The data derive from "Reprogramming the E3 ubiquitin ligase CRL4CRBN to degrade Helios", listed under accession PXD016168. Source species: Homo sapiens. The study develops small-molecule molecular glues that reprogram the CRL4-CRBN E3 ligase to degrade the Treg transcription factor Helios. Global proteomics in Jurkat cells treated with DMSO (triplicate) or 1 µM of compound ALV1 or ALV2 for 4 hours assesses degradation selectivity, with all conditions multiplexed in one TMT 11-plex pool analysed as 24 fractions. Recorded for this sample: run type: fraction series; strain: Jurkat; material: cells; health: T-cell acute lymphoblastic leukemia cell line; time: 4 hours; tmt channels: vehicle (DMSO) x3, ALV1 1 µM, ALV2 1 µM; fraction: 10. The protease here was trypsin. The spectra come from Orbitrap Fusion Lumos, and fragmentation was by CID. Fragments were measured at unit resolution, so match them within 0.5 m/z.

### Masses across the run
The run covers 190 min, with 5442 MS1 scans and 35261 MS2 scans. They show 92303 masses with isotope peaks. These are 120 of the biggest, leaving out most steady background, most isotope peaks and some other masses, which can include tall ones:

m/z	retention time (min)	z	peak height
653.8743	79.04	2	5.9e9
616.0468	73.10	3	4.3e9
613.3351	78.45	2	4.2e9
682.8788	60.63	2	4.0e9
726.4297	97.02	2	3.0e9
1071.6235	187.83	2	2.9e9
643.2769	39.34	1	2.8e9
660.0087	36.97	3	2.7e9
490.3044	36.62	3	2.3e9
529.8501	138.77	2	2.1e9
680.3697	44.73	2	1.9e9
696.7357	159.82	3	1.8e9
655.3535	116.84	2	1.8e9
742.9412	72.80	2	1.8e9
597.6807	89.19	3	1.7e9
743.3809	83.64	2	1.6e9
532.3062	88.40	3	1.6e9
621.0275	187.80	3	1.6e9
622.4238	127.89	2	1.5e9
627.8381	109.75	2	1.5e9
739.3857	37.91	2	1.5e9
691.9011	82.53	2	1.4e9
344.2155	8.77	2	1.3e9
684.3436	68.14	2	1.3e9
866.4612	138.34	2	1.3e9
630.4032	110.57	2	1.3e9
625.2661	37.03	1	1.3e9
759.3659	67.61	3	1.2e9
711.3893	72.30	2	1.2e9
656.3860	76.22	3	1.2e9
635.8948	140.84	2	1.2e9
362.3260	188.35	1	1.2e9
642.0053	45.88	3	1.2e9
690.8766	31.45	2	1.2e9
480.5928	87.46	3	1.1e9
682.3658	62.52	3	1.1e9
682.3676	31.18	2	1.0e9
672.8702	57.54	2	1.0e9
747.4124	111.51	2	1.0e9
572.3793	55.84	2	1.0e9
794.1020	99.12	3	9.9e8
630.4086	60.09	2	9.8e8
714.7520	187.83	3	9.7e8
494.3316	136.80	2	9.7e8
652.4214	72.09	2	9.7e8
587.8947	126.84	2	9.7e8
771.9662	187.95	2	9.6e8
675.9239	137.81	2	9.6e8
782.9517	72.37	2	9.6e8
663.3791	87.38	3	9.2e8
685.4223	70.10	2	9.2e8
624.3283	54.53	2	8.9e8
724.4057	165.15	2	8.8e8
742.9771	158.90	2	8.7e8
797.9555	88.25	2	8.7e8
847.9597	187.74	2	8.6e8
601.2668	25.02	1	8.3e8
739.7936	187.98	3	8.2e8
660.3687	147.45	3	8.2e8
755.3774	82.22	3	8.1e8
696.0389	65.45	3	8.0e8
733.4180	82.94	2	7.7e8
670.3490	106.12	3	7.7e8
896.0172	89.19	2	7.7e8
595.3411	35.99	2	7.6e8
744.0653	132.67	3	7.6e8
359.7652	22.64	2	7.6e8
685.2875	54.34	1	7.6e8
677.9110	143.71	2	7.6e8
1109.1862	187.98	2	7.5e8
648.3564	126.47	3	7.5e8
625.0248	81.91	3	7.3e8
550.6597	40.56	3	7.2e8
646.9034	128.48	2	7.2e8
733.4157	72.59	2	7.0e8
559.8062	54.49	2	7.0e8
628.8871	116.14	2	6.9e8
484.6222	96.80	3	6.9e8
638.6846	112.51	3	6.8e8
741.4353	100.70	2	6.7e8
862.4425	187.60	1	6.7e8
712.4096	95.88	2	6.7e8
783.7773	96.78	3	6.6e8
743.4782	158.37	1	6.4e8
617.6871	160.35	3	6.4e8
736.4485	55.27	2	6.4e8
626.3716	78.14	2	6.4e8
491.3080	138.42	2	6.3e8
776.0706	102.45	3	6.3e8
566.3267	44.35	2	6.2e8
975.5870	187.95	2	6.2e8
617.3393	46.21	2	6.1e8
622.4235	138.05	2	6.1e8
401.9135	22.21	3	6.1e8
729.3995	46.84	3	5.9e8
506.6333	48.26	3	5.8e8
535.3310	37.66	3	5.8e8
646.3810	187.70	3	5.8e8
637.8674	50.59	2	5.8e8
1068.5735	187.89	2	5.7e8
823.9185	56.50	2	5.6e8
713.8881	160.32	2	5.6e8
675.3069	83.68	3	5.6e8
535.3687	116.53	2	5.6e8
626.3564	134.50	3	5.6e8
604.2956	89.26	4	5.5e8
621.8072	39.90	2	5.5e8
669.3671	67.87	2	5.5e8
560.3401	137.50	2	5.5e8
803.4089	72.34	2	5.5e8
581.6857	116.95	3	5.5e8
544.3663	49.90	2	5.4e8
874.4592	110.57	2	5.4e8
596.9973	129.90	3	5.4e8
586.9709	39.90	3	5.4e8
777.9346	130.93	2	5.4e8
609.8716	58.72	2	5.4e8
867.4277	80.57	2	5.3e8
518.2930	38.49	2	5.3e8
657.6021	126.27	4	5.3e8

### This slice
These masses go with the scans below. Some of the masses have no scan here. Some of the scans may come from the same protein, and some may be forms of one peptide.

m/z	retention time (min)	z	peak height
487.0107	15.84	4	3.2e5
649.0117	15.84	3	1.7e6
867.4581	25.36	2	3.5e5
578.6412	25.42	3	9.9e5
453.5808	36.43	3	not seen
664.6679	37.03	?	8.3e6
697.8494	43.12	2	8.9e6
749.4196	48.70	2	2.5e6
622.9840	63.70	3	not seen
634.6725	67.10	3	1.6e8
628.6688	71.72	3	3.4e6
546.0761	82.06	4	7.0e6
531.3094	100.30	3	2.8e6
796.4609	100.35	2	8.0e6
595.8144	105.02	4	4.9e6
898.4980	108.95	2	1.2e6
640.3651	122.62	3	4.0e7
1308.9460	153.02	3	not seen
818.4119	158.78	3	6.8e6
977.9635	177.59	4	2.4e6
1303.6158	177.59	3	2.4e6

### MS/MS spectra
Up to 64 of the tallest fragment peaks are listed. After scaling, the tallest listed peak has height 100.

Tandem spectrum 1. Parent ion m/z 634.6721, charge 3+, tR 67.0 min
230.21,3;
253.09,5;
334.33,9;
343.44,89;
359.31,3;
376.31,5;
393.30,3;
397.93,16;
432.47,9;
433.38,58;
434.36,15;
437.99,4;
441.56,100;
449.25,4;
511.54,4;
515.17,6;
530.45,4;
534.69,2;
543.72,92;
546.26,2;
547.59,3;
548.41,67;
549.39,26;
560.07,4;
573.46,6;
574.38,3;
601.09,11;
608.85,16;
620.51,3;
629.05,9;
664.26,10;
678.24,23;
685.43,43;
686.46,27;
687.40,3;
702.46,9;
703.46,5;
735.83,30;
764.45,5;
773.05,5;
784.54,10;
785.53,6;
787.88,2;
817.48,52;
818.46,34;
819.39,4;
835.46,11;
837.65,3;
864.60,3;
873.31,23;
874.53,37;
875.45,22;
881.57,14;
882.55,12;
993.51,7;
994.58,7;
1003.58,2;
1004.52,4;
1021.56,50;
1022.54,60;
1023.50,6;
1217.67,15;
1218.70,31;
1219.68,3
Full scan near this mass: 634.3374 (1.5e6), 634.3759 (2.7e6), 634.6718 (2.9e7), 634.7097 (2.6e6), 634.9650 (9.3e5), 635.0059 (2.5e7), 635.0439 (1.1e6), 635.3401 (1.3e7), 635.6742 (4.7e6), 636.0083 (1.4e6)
Proposed peptide: (tmt)-ETLEDGFPVHDGK(tmt), probability 0.99
From: Heme oxygenase 2 (HMOX2, P30519)
Fragment matches: [(343.44, "y4²⁺"), (376.31, "y1"), (432.47, "y6-H2O²⁺ or a2"), (433.38, "y2"), (434.36, "y2 iso1"), (441.56, "y6²⁺"), (511.54, "b7²⁺"), (530.45, "y3-H2O"), (543.72, "y8²⁺"), (548.41, "y3"), (549.39, "y3 iso1"), (560.07, "b8²⁺"), (573.46, "b3"), (601.09, "y9²⁺"), (629.05, "precursor-H2O³⁺"), (678.24, "b10²⁺"), (685.43, "y4"), (702.46, "b4"), (703.46, "b4 iso1"), (735.83, "b11²⁺"), (784.54, "y5"), (785.53, "y5 iso1"), (817.48, "b5"), (818.46, "b5 iso1"), (874.53, "b6"), (875.45, "b6 iso1"), (881.57, "y6"), (1003.58, "b7-H2O"), (1021.56, "b7"), (1217.67, "b9")]

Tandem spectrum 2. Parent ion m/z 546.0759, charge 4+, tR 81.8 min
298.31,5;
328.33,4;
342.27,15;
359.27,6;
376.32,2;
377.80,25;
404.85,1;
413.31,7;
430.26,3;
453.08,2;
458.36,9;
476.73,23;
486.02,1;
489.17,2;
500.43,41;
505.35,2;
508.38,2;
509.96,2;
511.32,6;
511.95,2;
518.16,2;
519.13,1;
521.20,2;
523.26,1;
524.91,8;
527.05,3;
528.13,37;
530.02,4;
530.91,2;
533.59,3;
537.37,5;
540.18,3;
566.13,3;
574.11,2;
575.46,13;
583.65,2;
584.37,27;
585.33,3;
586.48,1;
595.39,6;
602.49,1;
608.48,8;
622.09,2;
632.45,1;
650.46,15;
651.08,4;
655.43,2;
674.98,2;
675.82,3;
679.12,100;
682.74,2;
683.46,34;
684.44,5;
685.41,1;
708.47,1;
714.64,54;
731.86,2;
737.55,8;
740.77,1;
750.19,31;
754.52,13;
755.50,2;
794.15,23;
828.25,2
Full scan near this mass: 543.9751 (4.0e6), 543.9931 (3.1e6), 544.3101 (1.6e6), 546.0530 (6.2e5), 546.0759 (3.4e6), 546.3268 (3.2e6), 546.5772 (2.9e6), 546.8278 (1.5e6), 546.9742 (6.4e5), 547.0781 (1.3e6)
Proposed peptide: (tmt)-EAPGVAAGGARPPLLHVAIR, probability 0.99
From: Leucine-zipper-like transcriptional regulator 1 (LZTR1, Q8N653)
Fragment matches: [(342.27, "y3-NH3 or b5²⁺"), (377.80, "b6²⁺"), (430.26, "b2"), (458.36, "y4"), (476.73, "y14³⁺"), (500.43, "y15³⁺"), (584.37, "b4"), (585.33, "b4 iso1"), (595.39, "y5"), (622.09, "y11²⁺"), (650.46, "y12²⁺"), (679.12, "y13²⁺"), (683.46, "b5"), (684.44, "b5 iso1"), (714.64, "y14²⁺"), (750.19, "y15²⁺"), (754.52, "b6"), (755.50, "b6 iso1"), (794.15, "b15²⁺"), (828.25, "y17²⁺")]

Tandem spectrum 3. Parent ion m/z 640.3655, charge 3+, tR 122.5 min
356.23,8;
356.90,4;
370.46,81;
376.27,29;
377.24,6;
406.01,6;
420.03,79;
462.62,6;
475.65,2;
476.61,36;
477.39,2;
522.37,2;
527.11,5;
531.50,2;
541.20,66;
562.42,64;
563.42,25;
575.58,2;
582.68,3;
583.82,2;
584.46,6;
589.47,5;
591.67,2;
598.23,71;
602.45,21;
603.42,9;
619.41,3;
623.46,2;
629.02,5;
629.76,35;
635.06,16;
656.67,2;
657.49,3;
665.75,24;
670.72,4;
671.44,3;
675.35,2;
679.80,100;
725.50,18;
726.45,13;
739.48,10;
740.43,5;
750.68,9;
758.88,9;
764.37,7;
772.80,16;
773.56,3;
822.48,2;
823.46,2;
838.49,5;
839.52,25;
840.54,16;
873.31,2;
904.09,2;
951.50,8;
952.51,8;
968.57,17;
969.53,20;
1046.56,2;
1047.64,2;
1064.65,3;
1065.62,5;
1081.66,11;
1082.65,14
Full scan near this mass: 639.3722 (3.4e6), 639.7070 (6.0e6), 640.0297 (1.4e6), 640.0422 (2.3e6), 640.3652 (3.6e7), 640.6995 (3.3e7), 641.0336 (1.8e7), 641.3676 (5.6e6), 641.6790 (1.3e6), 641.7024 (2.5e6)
Proposed peptide: (tmt)-SLTAHVIENYWK(tmt), probability 0.99
From: Serine/threonine-protein phosphatase 4 regulatory subunit 3A (PPP4R3A, Q6IN85)
Fragment matches: [(370.46, "b5²⁺"), (376.27, "y1"), (377.24, "y1 iso1"), (420.03, "b6²⁺"), (476.61, "b7²⁺"), (531.50, "b3"), (541.20, "b8²⁺ or y6²⁺"), (562.42, "y2"), (563.42, "y2 iso1"), (584.46, "b4-H2O"), (598.23, "b9²⁺"), (602.45, "b4"), (603.42, "b4 iso1"), (679.80, "b10²⁺"), (725.50, "y3"), (739.48, "b5"), (740.43, "b5 iso1"), (772.80, "b11²⁺"), (822.48, "y4-NH3"), (838.49, "b6"), (839.52, "y4"), (840.54, "y4 iso1"), (951.50, "y5-NH3 or b7"), (968.57, "y5"), (1064.65, "y6-NH3"), (1081.66, "y6")]

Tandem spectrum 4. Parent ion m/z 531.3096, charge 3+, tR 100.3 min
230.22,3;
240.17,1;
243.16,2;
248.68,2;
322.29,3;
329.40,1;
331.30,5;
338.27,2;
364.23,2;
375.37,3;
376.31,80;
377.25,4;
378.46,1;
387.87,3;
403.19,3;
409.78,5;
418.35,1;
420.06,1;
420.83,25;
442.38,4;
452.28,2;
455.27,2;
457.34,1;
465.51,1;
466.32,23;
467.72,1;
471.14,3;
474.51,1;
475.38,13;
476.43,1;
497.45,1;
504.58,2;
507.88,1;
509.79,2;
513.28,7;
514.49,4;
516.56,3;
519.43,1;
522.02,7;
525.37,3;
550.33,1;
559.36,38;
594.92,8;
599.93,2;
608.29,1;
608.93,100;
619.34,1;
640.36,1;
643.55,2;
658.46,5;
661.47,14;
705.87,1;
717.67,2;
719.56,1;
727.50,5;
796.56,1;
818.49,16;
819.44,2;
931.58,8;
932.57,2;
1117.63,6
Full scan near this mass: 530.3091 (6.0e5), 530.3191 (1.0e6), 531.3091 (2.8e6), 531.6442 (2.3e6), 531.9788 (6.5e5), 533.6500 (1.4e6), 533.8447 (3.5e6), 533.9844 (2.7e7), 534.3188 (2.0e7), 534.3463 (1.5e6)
Proposed peptide: (tmt)-VLSEC(cam)IEGVK(tmt), probability 0.99
From: Probable helicase with zinc finger domain (HELZ, P42694)
Fragment matches: [(331.30, "y4²⁺"), (376.31, "y1"), (377.25, "y1 iso1"), (387.87, "y5²⁺"), (409.78, "b5²⁺"), (442.38, "b2"), (466.32, "b6²⁺"), (475.38, "y2"), (476.43, "y2 iso1"), (522.02, "b7-H2O²⁺"), (525.37, "precursor-H2O³⁺"), (559.36, "b8²⁺"), (608.93, "b9²⁺"), (658.46, "b4"), (661.47, "y4"), (818.49, "b5"), (819.44, "b5 iso1"), (931.58, "b6"), (932.57, "b6 iso1"), (1117.63, "b8")]

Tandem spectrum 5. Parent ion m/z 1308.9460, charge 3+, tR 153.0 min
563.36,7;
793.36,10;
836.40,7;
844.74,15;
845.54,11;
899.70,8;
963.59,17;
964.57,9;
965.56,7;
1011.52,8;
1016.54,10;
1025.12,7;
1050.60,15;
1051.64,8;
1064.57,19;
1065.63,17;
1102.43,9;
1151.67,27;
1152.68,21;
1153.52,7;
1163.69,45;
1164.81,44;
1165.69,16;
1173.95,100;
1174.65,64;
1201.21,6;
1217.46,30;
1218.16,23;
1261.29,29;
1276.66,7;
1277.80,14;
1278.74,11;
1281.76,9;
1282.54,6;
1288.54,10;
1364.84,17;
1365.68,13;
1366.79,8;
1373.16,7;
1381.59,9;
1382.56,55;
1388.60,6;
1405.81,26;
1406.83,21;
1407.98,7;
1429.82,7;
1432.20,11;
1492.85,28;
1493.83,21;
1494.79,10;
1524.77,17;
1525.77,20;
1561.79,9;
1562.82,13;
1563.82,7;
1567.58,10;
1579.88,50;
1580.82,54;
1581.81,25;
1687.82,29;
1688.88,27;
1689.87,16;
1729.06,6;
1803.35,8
Proposed peptide: (tmt)-QLSYDEVVNQSSPSNC(cam)TVYC(cam)GGVTSGLTEQLM(ox)R, probability 0.99
From: Cytotoxic granule associated RNA binding protein TIA1 (TIA1, P31483)
Fragment matches: [(563.36, "y4"), (793.36, "y6"), (836.40, "b5"), (844.74, "y15²⁺"), (963.59, "y8"), (964.57, "y8 iso1"), (1050.60, "y9"), (1051.64, "y9 iso1"), (1064.57, "b7"), (1151.67, "y10"), (1152.68, "y10 iso1"), (1163.69, "b8"), (1173.95, "y21²⁺"), (1201.21, "b19²⁺"), (1217.46, "y22²⁺"), (1277.80, "b9"), (1278.74, "b9 iso1"), (1364.84, "y13"), (1365.68, "y13 iso1"), (1381.59, "y25²⁺"), (1405.81, "b10"), (1406.83, "b10 iso1"), (1492.85, "b11"), (1493.83, "b11 iso1"), (1524.77, "y14"), (1525.77, "y14 iso1"), (1561.79, "b12-H2O"), (1562.82, "b12-NH3"), (1563.82, "b12-NH3 iso1"), (1579.88, "b12"), (1580.82, "b12 iso1"), (1687.82, "y15"), (1688.88, "y15 iso1")]

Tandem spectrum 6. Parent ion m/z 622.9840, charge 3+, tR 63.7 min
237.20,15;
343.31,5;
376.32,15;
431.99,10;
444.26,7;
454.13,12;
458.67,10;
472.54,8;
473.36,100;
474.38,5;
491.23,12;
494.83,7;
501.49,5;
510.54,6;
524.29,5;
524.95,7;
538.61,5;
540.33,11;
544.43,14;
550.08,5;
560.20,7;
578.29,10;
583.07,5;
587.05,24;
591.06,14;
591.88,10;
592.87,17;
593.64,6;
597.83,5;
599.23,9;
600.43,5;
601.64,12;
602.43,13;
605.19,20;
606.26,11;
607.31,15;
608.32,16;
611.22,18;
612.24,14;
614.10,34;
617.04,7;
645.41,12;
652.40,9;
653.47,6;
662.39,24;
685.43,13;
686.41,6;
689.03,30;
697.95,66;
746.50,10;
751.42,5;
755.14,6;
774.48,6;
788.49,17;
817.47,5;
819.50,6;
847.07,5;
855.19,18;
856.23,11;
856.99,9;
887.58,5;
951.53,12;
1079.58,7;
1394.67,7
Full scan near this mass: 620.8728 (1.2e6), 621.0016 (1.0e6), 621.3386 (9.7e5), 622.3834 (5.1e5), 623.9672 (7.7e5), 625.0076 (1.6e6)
Proposed peptide: TEIM(ox)SPLYQDEAPK(tmt), probability 0.99
From: pre-rRNA 2'-O-ribose RNA methyltransferase FTSJ3 (FTSJ3, Q8IY81)
Fragment matches: [(237.20, "y2²⁺"), (376.32, "y1"), (473.36, "y2"), (474.38, "y2 iso1"), (491.23, "b4"), (540.33, "y7²⁺ or b9²⁺"), (544.43, "y3"), (560.20, "b5-H2O"), (578.29, "b5"), (597.83, "b10²⁺"), (617.04, "precursor-H2O³⁺"), (645.41, "y9²⁺"), (662.39, "b11²⁺"), (689.03, "y10²⁺ or b12-H2O²⁺"), (697.95, "b12²⁺"), (746.50, "b13²⁺"), (788.49, "y5"), (951.53, "b8"), (1394.67, "b12")]

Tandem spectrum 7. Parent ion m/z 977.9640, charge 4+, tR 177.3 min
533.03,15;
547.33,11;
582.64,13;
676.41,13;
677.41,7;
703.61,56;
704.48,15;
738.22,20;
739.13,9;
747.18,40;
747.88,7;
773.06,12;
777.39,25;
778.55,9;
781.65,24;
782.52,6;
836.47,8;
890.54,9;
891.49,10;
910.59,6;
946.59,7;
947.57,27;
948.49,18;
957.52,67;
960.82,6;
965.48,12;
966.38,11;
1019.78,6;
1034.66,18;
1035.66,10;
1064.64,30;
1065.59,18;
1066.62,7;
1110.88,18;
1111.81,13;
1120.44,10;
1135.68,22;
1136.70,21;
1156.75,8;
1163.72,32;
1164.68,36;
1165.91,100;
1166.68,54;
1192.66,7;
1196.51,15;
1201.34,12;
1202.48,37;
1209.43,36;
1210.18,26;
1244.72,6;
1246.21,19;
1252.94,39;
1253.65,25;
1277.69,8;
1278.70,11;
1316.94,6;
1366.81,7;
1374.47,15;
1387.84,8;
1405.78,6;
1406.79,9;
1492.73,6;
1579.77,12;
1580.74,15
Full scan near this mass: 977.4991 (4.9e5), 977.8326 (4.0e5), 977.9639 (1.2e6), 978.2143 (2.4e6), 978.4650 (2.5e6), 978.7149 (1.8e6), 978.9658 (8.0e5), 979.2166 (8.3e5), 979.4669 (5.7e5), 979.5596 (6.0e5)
Relative to scan 5, this peptide measures about 15.99 Da lighter. The peaks in common include that scan's b7, b8, b9, b10, b11, b12 and b19²⁺. Moved by the same mass: scan 5's y4 to 547.33, y6 to 777.39, y8 to 947.57, y9 to 1034.66, y10 to 1135.68.
Proposed peptide: (tmt)-QLSYDEVVNQSSPSNC(cam)TVYC(cam)GGVTSGLTEQLMR, probability 0.90
From: Cytotoxic granule associated RNA binding protein TIA1 (TIA1, P31483)
Fragment matches: [(533.03, "b7²⁺"), (547.33, "y4"), (676.41, "y5"), (677.41, "y5 iso1"), (703.61, "b10²⁺ or b4-H2O"), (747.18, "b11²⁺"), (777.39, "y6"), (778.55, "y6 iso1"), (836.47, "b5 or y15²⁺"), (890.54, "y7"), (947.57, "y8"), (948.49, "y8 iso1"), (965.48, "b6"), (1019.78, "b16²⁺"), (1034.66, "y9"), (1035.66, "y9 iso1"), (1064.64, "b7"), (1065.59, "b7 iso1"), (1135.68, "y10"), (1156.75, "y21-H2O²⁺"), (1163.72, "b8"), (1165.91, "y21²⁺"), (1201.34, "b19²⁺"), (1209.43, "y22²⁺"), (1252.94, "y23²⁺"), (1277.69, "b9"), (1316.94, "y24²⁺"), (1387.84, "b23²⁺ or b10-H2O"), (1405.78, "b10"), (1492.73, "b11"), (1579.77, "b12"), (1580.74, "b12 iso1")]

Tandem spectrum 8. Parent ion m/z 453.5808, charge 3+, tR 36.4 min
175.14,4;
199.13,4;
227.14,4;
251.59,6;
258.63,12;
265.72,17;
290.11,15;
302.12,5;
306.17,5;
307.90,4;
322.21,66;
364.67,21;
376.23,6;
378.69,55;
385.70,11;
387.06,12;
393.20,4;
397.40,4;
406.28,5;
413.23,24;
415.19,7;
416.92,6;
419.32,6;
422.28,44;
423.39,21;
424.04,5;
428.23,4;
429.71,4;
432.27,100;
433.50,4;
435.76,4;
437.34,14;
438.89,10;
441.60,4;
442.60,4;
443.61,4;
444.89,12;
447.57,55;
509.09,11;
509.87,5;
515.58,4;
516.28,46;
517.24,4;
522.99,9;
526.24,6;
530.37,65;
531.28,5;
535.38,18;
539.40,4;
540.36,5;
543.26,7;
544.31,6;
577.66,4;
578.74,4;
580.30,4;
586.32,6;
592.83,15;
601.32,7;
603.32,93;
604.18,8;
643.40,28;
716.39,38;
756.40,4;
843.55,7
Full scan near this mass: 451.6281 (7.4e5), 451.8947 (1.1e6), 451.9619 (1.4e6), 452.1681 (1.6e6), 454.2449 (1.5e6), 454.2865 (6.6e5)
Proposed peptide: (tmt)-YHLLSPEDR, probability 0.99
From: Kelch-like protein 7 (KLHL7, Q8IXQ5)
Fragment matches: [(175.14, "y1"), (258.63, "y4²⁺"), (265.72, "b2²⁺"), (290.11, "y2"), (302.12, "y5²⁺"), (322.21, "b3²⁺"), (378.69, "b4²⁺"), (393.20, "b1"), (413.23, "b5-H2O²⁺"), (419.32, "y3"), (422.28, "b5²⁺"), (447.57, "precursor-H2O³⁺"), (516.28, "y4"), (517.24, "y4 iso1"), (530.37, "b2"), (531.28, "b2 iso1"), (535.38, "b7²⁺"), (592.83, "b8²⁺"), (603.32, "y5"), (604.18, "y5 iso1"), (643.40, "b3"), (716.39, "y6"), (756.40, "b4"), (843.55, "b5")]

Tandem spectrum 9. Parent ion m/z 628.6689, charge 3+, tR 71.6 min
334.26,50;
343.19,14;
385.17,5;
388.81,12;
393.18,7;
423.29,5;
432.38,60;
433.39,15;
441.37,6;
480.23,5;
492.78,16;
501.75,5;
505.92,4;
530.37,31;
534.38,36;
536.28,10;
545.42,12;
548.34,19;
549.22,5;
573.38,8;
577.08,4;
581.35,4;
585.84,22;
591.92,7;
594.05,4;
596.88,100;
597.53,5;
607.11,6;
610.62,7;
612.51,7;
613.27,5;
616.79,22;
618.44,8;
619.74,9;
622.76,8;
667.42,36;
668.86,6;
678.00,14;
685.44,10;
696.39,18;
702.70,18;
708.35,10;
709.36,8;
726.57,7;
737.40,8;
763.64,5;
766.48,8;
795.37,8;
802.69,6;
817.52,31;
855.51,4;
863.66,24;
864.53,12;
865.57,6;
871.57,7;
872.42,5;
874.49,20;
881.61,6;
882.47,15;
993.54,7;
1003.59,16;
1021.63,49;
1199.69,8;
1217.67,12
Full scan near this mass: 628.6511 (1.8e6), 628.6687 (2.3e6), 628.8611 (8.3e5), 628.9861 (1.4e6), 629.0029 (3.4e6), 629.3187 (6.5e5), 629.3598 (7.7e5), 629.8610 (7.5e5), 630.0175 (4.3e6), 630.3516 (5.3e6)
Proposed peptide: not identified

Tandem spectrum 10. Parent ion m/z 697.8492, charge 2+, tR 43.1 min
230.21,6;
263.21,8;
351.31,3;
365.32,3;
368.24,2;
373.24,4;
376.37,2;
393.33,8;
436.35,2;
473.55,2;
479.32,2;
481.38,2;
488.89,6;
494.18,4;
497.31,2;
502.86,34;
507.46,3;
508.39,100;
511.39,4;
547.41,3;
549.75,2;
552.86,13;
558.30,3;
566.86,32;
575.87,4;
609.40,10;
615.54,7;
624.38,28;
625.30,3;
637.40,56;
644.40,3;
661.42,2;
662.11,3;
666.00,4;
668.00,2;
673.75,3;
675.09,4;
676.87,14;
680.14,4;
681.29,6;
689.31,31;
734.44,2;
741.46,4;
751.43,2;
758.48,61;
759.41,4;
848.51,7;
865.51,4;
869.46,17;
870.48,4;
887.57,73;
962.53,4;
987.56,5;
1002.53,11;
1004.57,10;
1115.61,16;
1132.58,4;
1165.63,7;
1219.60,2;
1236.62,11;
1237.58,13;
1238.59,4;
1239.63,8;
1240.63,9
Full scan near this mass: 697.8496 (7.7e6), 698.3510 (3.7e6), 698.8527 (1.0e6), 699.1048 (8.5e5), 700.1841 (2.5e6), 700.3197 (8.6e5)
Proposed peptide: (tmt)-YDEPNRQPF, probability 0.99
From: Kelch-like protein 7 (KLHL7, Q8IXQ5)
Fragment matches: [(263.21, "y2"), (365.32, "a1"), (373.24, "y3-H2O"), (393.33, "b1"), (502.86, "b6²⁺"), (508.39, "b2"), (547.41, "y4"), (566.86, "b7²⁺"), (609.40, "a3"), (637.40, "b3"), (644.40, "y5-NH3"), (661.42, "y5"), (689.31, "precursor-H2O²⁺"), (734.44, "b4"), (741.46, "y6-NH3"), (758.48, "y6"), (759.41, "y6 iso1"), (848.51, "b5"), (869.46, "y7-H2O"), (887.57, "y7"), (987.56, "b6-NH3"), (1002.53, "y8"), (1004.57, "b6"), (1115.61, "b7-NH3"), (1132.58, "b7")]

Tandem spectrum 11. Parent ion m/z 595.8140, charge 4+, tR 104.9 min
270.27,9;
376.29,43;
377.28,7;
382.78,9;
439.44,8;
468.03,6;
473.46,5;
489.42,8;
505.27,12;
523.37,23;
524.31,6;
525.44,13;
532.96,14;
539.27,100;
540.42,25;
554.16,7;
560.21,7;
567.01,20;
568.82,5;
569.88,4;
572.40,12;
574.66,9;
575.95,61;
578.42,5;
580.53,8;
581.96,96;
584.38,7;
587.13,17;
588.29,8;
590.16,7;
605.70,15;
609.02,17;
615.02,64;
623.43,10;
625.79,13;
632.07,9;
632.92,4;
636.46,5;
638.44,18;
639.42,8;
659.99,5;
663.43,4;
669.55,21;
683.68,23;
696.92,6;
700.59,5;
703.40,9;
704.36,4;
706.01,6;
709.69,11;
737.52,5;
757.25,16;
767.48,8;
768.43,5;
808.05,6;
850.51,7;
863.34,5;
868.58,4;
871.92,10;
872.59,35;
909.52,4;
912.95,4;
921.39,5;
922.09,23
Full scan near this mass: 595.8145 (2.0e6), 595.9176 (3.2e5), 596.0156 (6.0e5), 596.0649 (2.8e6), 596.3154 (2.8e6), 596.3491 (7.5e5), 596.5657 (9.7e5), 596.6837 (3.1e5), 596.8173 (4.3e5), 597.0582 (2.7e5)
Proposed peptide: (tmt)-ATADDFIHQHFTEVYK(tmt), probability 0.99
From: Kelch-like protein 7 (KLHL7, Q8IXQ5)
Fragment matches: [(270.27, "y2²⁺"), (376.29, "y1"), (377.28, "y1 iso1"), (539.27, "y2"), (540.42, "y2 iso1"), (581.96, "b13³⁺"), (615.02, "b9²⁺"), (638.44, "y3"), (639.42, "y3 iso1"), (683.68, "b10²⁺"), (703.40, "b5"), (704.36, "b5 iso1"), (709.69, "y9²⁺"), (757.25, "b11²⁺ or y10-H2O²⁺"), (767.48, "y4"), (768.43, "y4 iso1"), (868.58, "y5"), (871.92, "b13²⁺")]

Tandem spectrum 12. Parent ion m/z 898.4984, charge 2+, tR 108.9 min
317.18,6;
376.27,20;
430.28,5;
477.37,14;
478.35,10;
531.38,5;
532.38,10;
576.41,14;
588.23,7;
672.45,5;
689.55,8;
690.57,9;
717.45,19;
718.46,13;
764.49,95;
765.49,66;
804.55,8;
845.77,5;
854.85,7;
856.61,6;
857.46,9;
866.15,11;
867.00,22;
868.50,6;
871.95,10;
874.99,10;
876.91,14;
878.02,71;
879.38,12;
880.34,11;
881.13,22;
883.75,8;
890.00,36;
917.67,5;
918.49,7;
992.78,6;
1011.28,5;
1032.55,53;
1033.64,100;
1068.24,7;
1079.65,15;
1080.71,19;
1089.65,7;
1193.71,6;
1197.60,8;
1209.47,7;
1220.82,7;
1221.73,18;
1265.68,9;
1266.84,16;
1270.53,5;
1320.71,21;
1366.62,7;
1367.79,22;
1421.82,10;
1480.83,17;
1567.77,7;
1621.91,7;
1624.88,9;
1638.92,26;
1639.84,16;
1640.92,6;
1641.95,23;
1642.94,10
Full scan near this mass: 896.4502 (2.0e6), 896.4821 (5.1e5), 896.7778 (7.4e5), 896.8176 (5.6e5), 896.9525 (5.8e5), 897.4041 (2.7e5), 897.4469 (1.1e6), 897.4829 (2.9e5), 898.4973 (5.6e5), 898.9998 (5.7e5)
Proposed peptide: (tmt)-SLTGESLN(deam)GMVTK(tmt), probability 0.99
From: Probable helicase with zinc finger domain (HELZ, P42694)
Fragment matches: [(317.18, "b1"), (376.27, "y1"), (430.28, "b2"), (477.37, "y2"), (531.38, "b3"), (576.41, "y3"), (588.23, "b4"), (689.55, "a5 or y4-H2O"), (717.45, "b5"), (764.49, "y5"), (804.55, "b6"), (879.38, "y6"), (917.67, "b7"), (1032.55, "b8"), (1079.65, "y8"), (1089.65, "b9"), (1220.82, "b10"), (1265.68, "y10"), (1366.62, "y11")]

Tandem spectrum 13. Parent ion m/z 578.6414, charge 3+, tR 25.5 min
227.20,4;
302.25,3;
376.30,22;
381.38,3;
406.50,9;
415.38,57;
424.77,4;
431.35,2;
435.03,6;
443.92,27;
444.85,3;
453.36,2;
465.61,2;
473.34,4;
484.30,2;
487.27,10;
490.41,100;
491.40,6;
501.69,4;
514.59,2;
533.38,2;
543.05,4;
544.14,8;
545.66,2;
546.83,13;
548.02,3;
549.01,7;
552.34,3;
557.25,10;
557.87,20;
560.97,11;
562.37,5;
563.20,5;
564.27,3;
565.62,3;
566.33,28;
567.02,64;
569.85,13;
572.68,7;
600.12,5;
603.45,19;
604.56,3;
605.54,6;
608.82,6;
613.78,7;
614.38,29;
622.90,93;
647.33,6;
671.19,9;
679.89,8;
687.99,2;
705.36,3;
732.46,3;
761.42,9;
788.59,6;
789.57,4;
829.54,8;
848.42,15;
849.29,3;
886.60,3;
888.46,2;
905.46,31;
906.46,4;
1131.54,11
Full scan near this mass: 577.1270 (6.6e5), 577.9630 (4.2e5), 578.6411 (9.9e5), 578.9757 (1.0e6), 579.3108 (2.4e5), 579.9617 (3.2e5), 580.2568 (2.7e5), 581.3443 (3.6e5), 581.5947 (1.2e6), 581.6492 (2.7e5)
Proposed peptide: (tmt)-SDTNNSGPEINK(tmt), probability 0.99
From: Probable helicase with zinc finger domain (HELZ, P42694)
Fragment matches: [(302.25, "y3²⁺"), (376.30, "y1"), (415.38, "y5²⁺"), (424.77, "b6²⁺"), (443.92, "y6²⁺"), (453.36, "b7²⁺"), (473.34, "y2-NH3"), (487.27, "y7²⁺"), (490.41, "y2"), (491.40, "y2 iso1"), (533.38, "b3"), (557.25, "b9-H2O²⁺"), (566.33, "b9²⁺"), (603.45, "y3"), (604.56, "y3 iso1"), (622.90, "b10²⁺"), (647.33, "b4"), (679.89, "b11²⁺"), (732.46, "y4"), (761.42, "b5"), (829.54, "y5"), (848.42, "b6"), (849.29, "b6 iso1"), (886.60, "y6"), (888.46, "b7-NH3"), (905.46, "b7"), (906.46, "b7 iso1"), (1131.54, "b9")]

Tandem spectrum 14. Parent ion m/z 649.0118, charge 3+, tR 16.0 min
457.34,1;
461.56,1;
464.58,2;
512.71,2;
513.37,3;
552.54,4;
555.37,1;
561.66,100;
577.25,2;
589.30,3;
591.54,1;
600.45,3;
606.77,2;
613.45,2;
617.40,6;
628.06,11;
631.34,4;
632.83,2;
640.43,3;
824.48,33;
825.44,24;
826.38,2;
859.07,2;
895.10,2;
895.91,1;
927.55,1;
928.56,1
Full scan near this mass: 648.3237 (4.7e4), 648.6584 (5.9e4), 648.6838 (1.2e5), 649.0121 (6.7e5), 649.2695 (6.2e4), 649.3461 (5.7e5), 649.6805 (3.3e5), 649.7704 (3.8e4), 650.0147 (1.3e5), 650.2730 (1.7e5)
Proposed peptide: (tmt)-GGGPGPGDPPPSETHK(tmt), probability 0.90
From: Ras-related protein R-Ras (RRAS, P10301)
Fragment matches: [(513.37, "y2"), (552.54, "y8-H2O²⁺"), (561.66, "y8²⁺"), (824.48, "b8")]

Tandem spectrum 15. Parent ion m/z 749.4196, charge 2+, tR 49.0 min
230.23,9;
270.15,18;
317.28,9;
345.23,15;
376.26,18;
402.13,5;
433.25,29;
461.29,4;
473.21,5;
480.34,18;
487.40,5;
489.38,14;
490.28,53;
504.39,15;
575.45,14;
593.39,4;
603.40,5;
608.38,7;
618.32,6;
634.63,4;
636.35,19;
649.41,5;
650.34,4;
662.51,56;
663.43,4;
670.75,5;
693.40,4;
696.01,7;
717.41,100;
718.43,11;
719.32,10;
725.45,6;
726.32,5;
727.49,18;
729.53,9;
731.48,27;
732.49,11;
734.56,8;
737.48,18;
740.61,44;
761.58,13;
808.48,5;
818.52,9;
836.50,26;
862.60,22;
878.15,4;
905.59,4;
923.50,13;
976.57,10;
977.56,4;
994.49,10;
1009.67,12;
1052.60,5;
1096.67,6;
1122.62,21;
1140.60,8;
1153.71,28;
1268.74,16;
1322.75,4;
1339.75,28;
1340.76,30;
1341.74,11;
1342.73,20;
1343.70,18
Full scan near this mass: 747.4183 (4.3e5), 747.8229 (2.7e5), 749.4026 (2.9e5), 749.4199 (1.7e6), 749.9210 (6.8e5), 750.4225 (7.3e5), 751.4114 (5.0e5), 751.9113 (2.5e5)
Proposed peptide: (tmt)-DGSFTVSAQK(tmt), probability 0.99
From: Calcium uptake protein 2, mitochondrial (MICU2, Q8IYU8)
Fragment matches: [(317.28, "a1"), (345.23, "b1"), (376.26, "y1"), (402.13, "b2"), (461.29, "a3"), (487.40, "y2-NH3"), (489.38, "b3"), (504.39, "y2"), (575.45, "y3"), (608.38, "a4"), (618.32, "b4-H2O"), (636.35, "b4"), (662.51, "y4"), (663.43, "y4 iso1"), (737.48, "b5"), (740.61, "precursor-H2O²⁺"), (761.58, "y5"), (808.48, "a6"), (818.52, "b6-H2O"), (836.50, "b6"), (862.60, "y6"), (905.59, "b7-H2O"), (923.50, "b7"), (976.57, "b8-H2O"), (994.49, "b8"), (1009.67, "y7"), (1096.67, "y8"), (1122.62, "b9"), (1153.71, "y9")]

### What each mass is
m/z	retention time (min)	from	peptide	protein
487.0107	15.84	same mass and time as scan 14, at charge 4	(tmt)-GGGPGPGDPPPSETHK(tmt)	RRAS
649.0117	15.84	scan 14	(tmt)-GGGPGPGDPPPSETHK(tmt)	RRAS
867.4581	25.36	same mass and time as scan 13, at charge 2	(tmt)-SDTNNSGPEINK(tmt)	HELZ
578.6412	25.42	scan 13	(tmt)-SDTNNSGPEINK(tmt)	HELZ
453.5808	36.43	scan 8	(tmt)-YHLLSPEDR	KLHL7
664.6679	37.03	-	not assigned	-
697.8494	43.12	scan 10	(tmt)-YDEPNRQPF	KLHL7
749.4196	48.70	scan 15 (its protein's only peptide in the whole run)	(tmt)-DGSFTVSAQK(tmt)	MICU2 (rests on one peptide)
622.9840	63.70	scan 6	TEIM(ox)SPLYQDEAPK(tmt)	FTSJ3
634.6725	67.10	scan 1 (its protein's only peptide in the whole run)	(tmt)-ETLEDGFPVHDGK(tmt)	HMOX2 (rests on one peptide)
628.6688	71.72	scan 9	not assigned	-
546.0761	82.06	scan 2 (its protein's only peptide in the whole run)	(tmt)-EAPGVAAGGARPPLLHVAIR	LZTR1 (rests on one peptide)
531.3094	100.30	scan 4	(tmt)-VLSEC(cam)IEGVK(tmt)	HELZ
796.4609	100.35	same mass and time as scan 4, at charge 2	(tmt)-VLSEC(cam)IEGVK(tmt)	HELZ
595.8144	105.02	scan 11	(tmt)-ATADDFIHQHFTEVYK(tmt)	KLHL7
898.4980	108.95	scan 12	(tmt)-SLTGESLN(deam)GMVTK(tmt)	HELZ
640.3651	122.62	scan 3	(tmt)-SLTAHVIENYWK(tmt)	PPP4R3A
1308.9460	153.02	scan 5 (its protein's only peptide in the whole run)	(tmt)-QLSYDEVVNQSSPSNC(cam)TVYC(cam)GGVTSGLTEQLM(ox)R	TIA1 (rests on one peptide)
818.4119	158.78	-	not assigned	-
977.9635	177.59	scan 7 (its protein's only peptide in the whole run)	(tmt)-QLSYDEVVNQSSPSNC(cam)TVYC(cam)GGVTSGLTEQLMR	TIA1 (rests on one peptide)
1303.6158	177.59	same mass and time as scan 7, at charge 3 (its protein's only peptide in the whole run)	(tmt)-QLSYDEVVNQSSPSNC(cam)TVYC(cam)GGVTSGLTEQLMR	TIA1 (rests on one peptide)

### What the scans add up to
- Scans 4, 12 and 13: 3 peptides of Probable helicase with zinc finger domain (HELZ, P42694). These scans cover residues 118-130, 252-261 and 1282-1293 of its 1942 residues.
- Scans 8, 10 and 11: 3 peptides of Kelch-like protein 7 (KLHL7, Q8IXQ5). These scans cover residues 163-178, 217-225 and 269-277 of its 586 residues.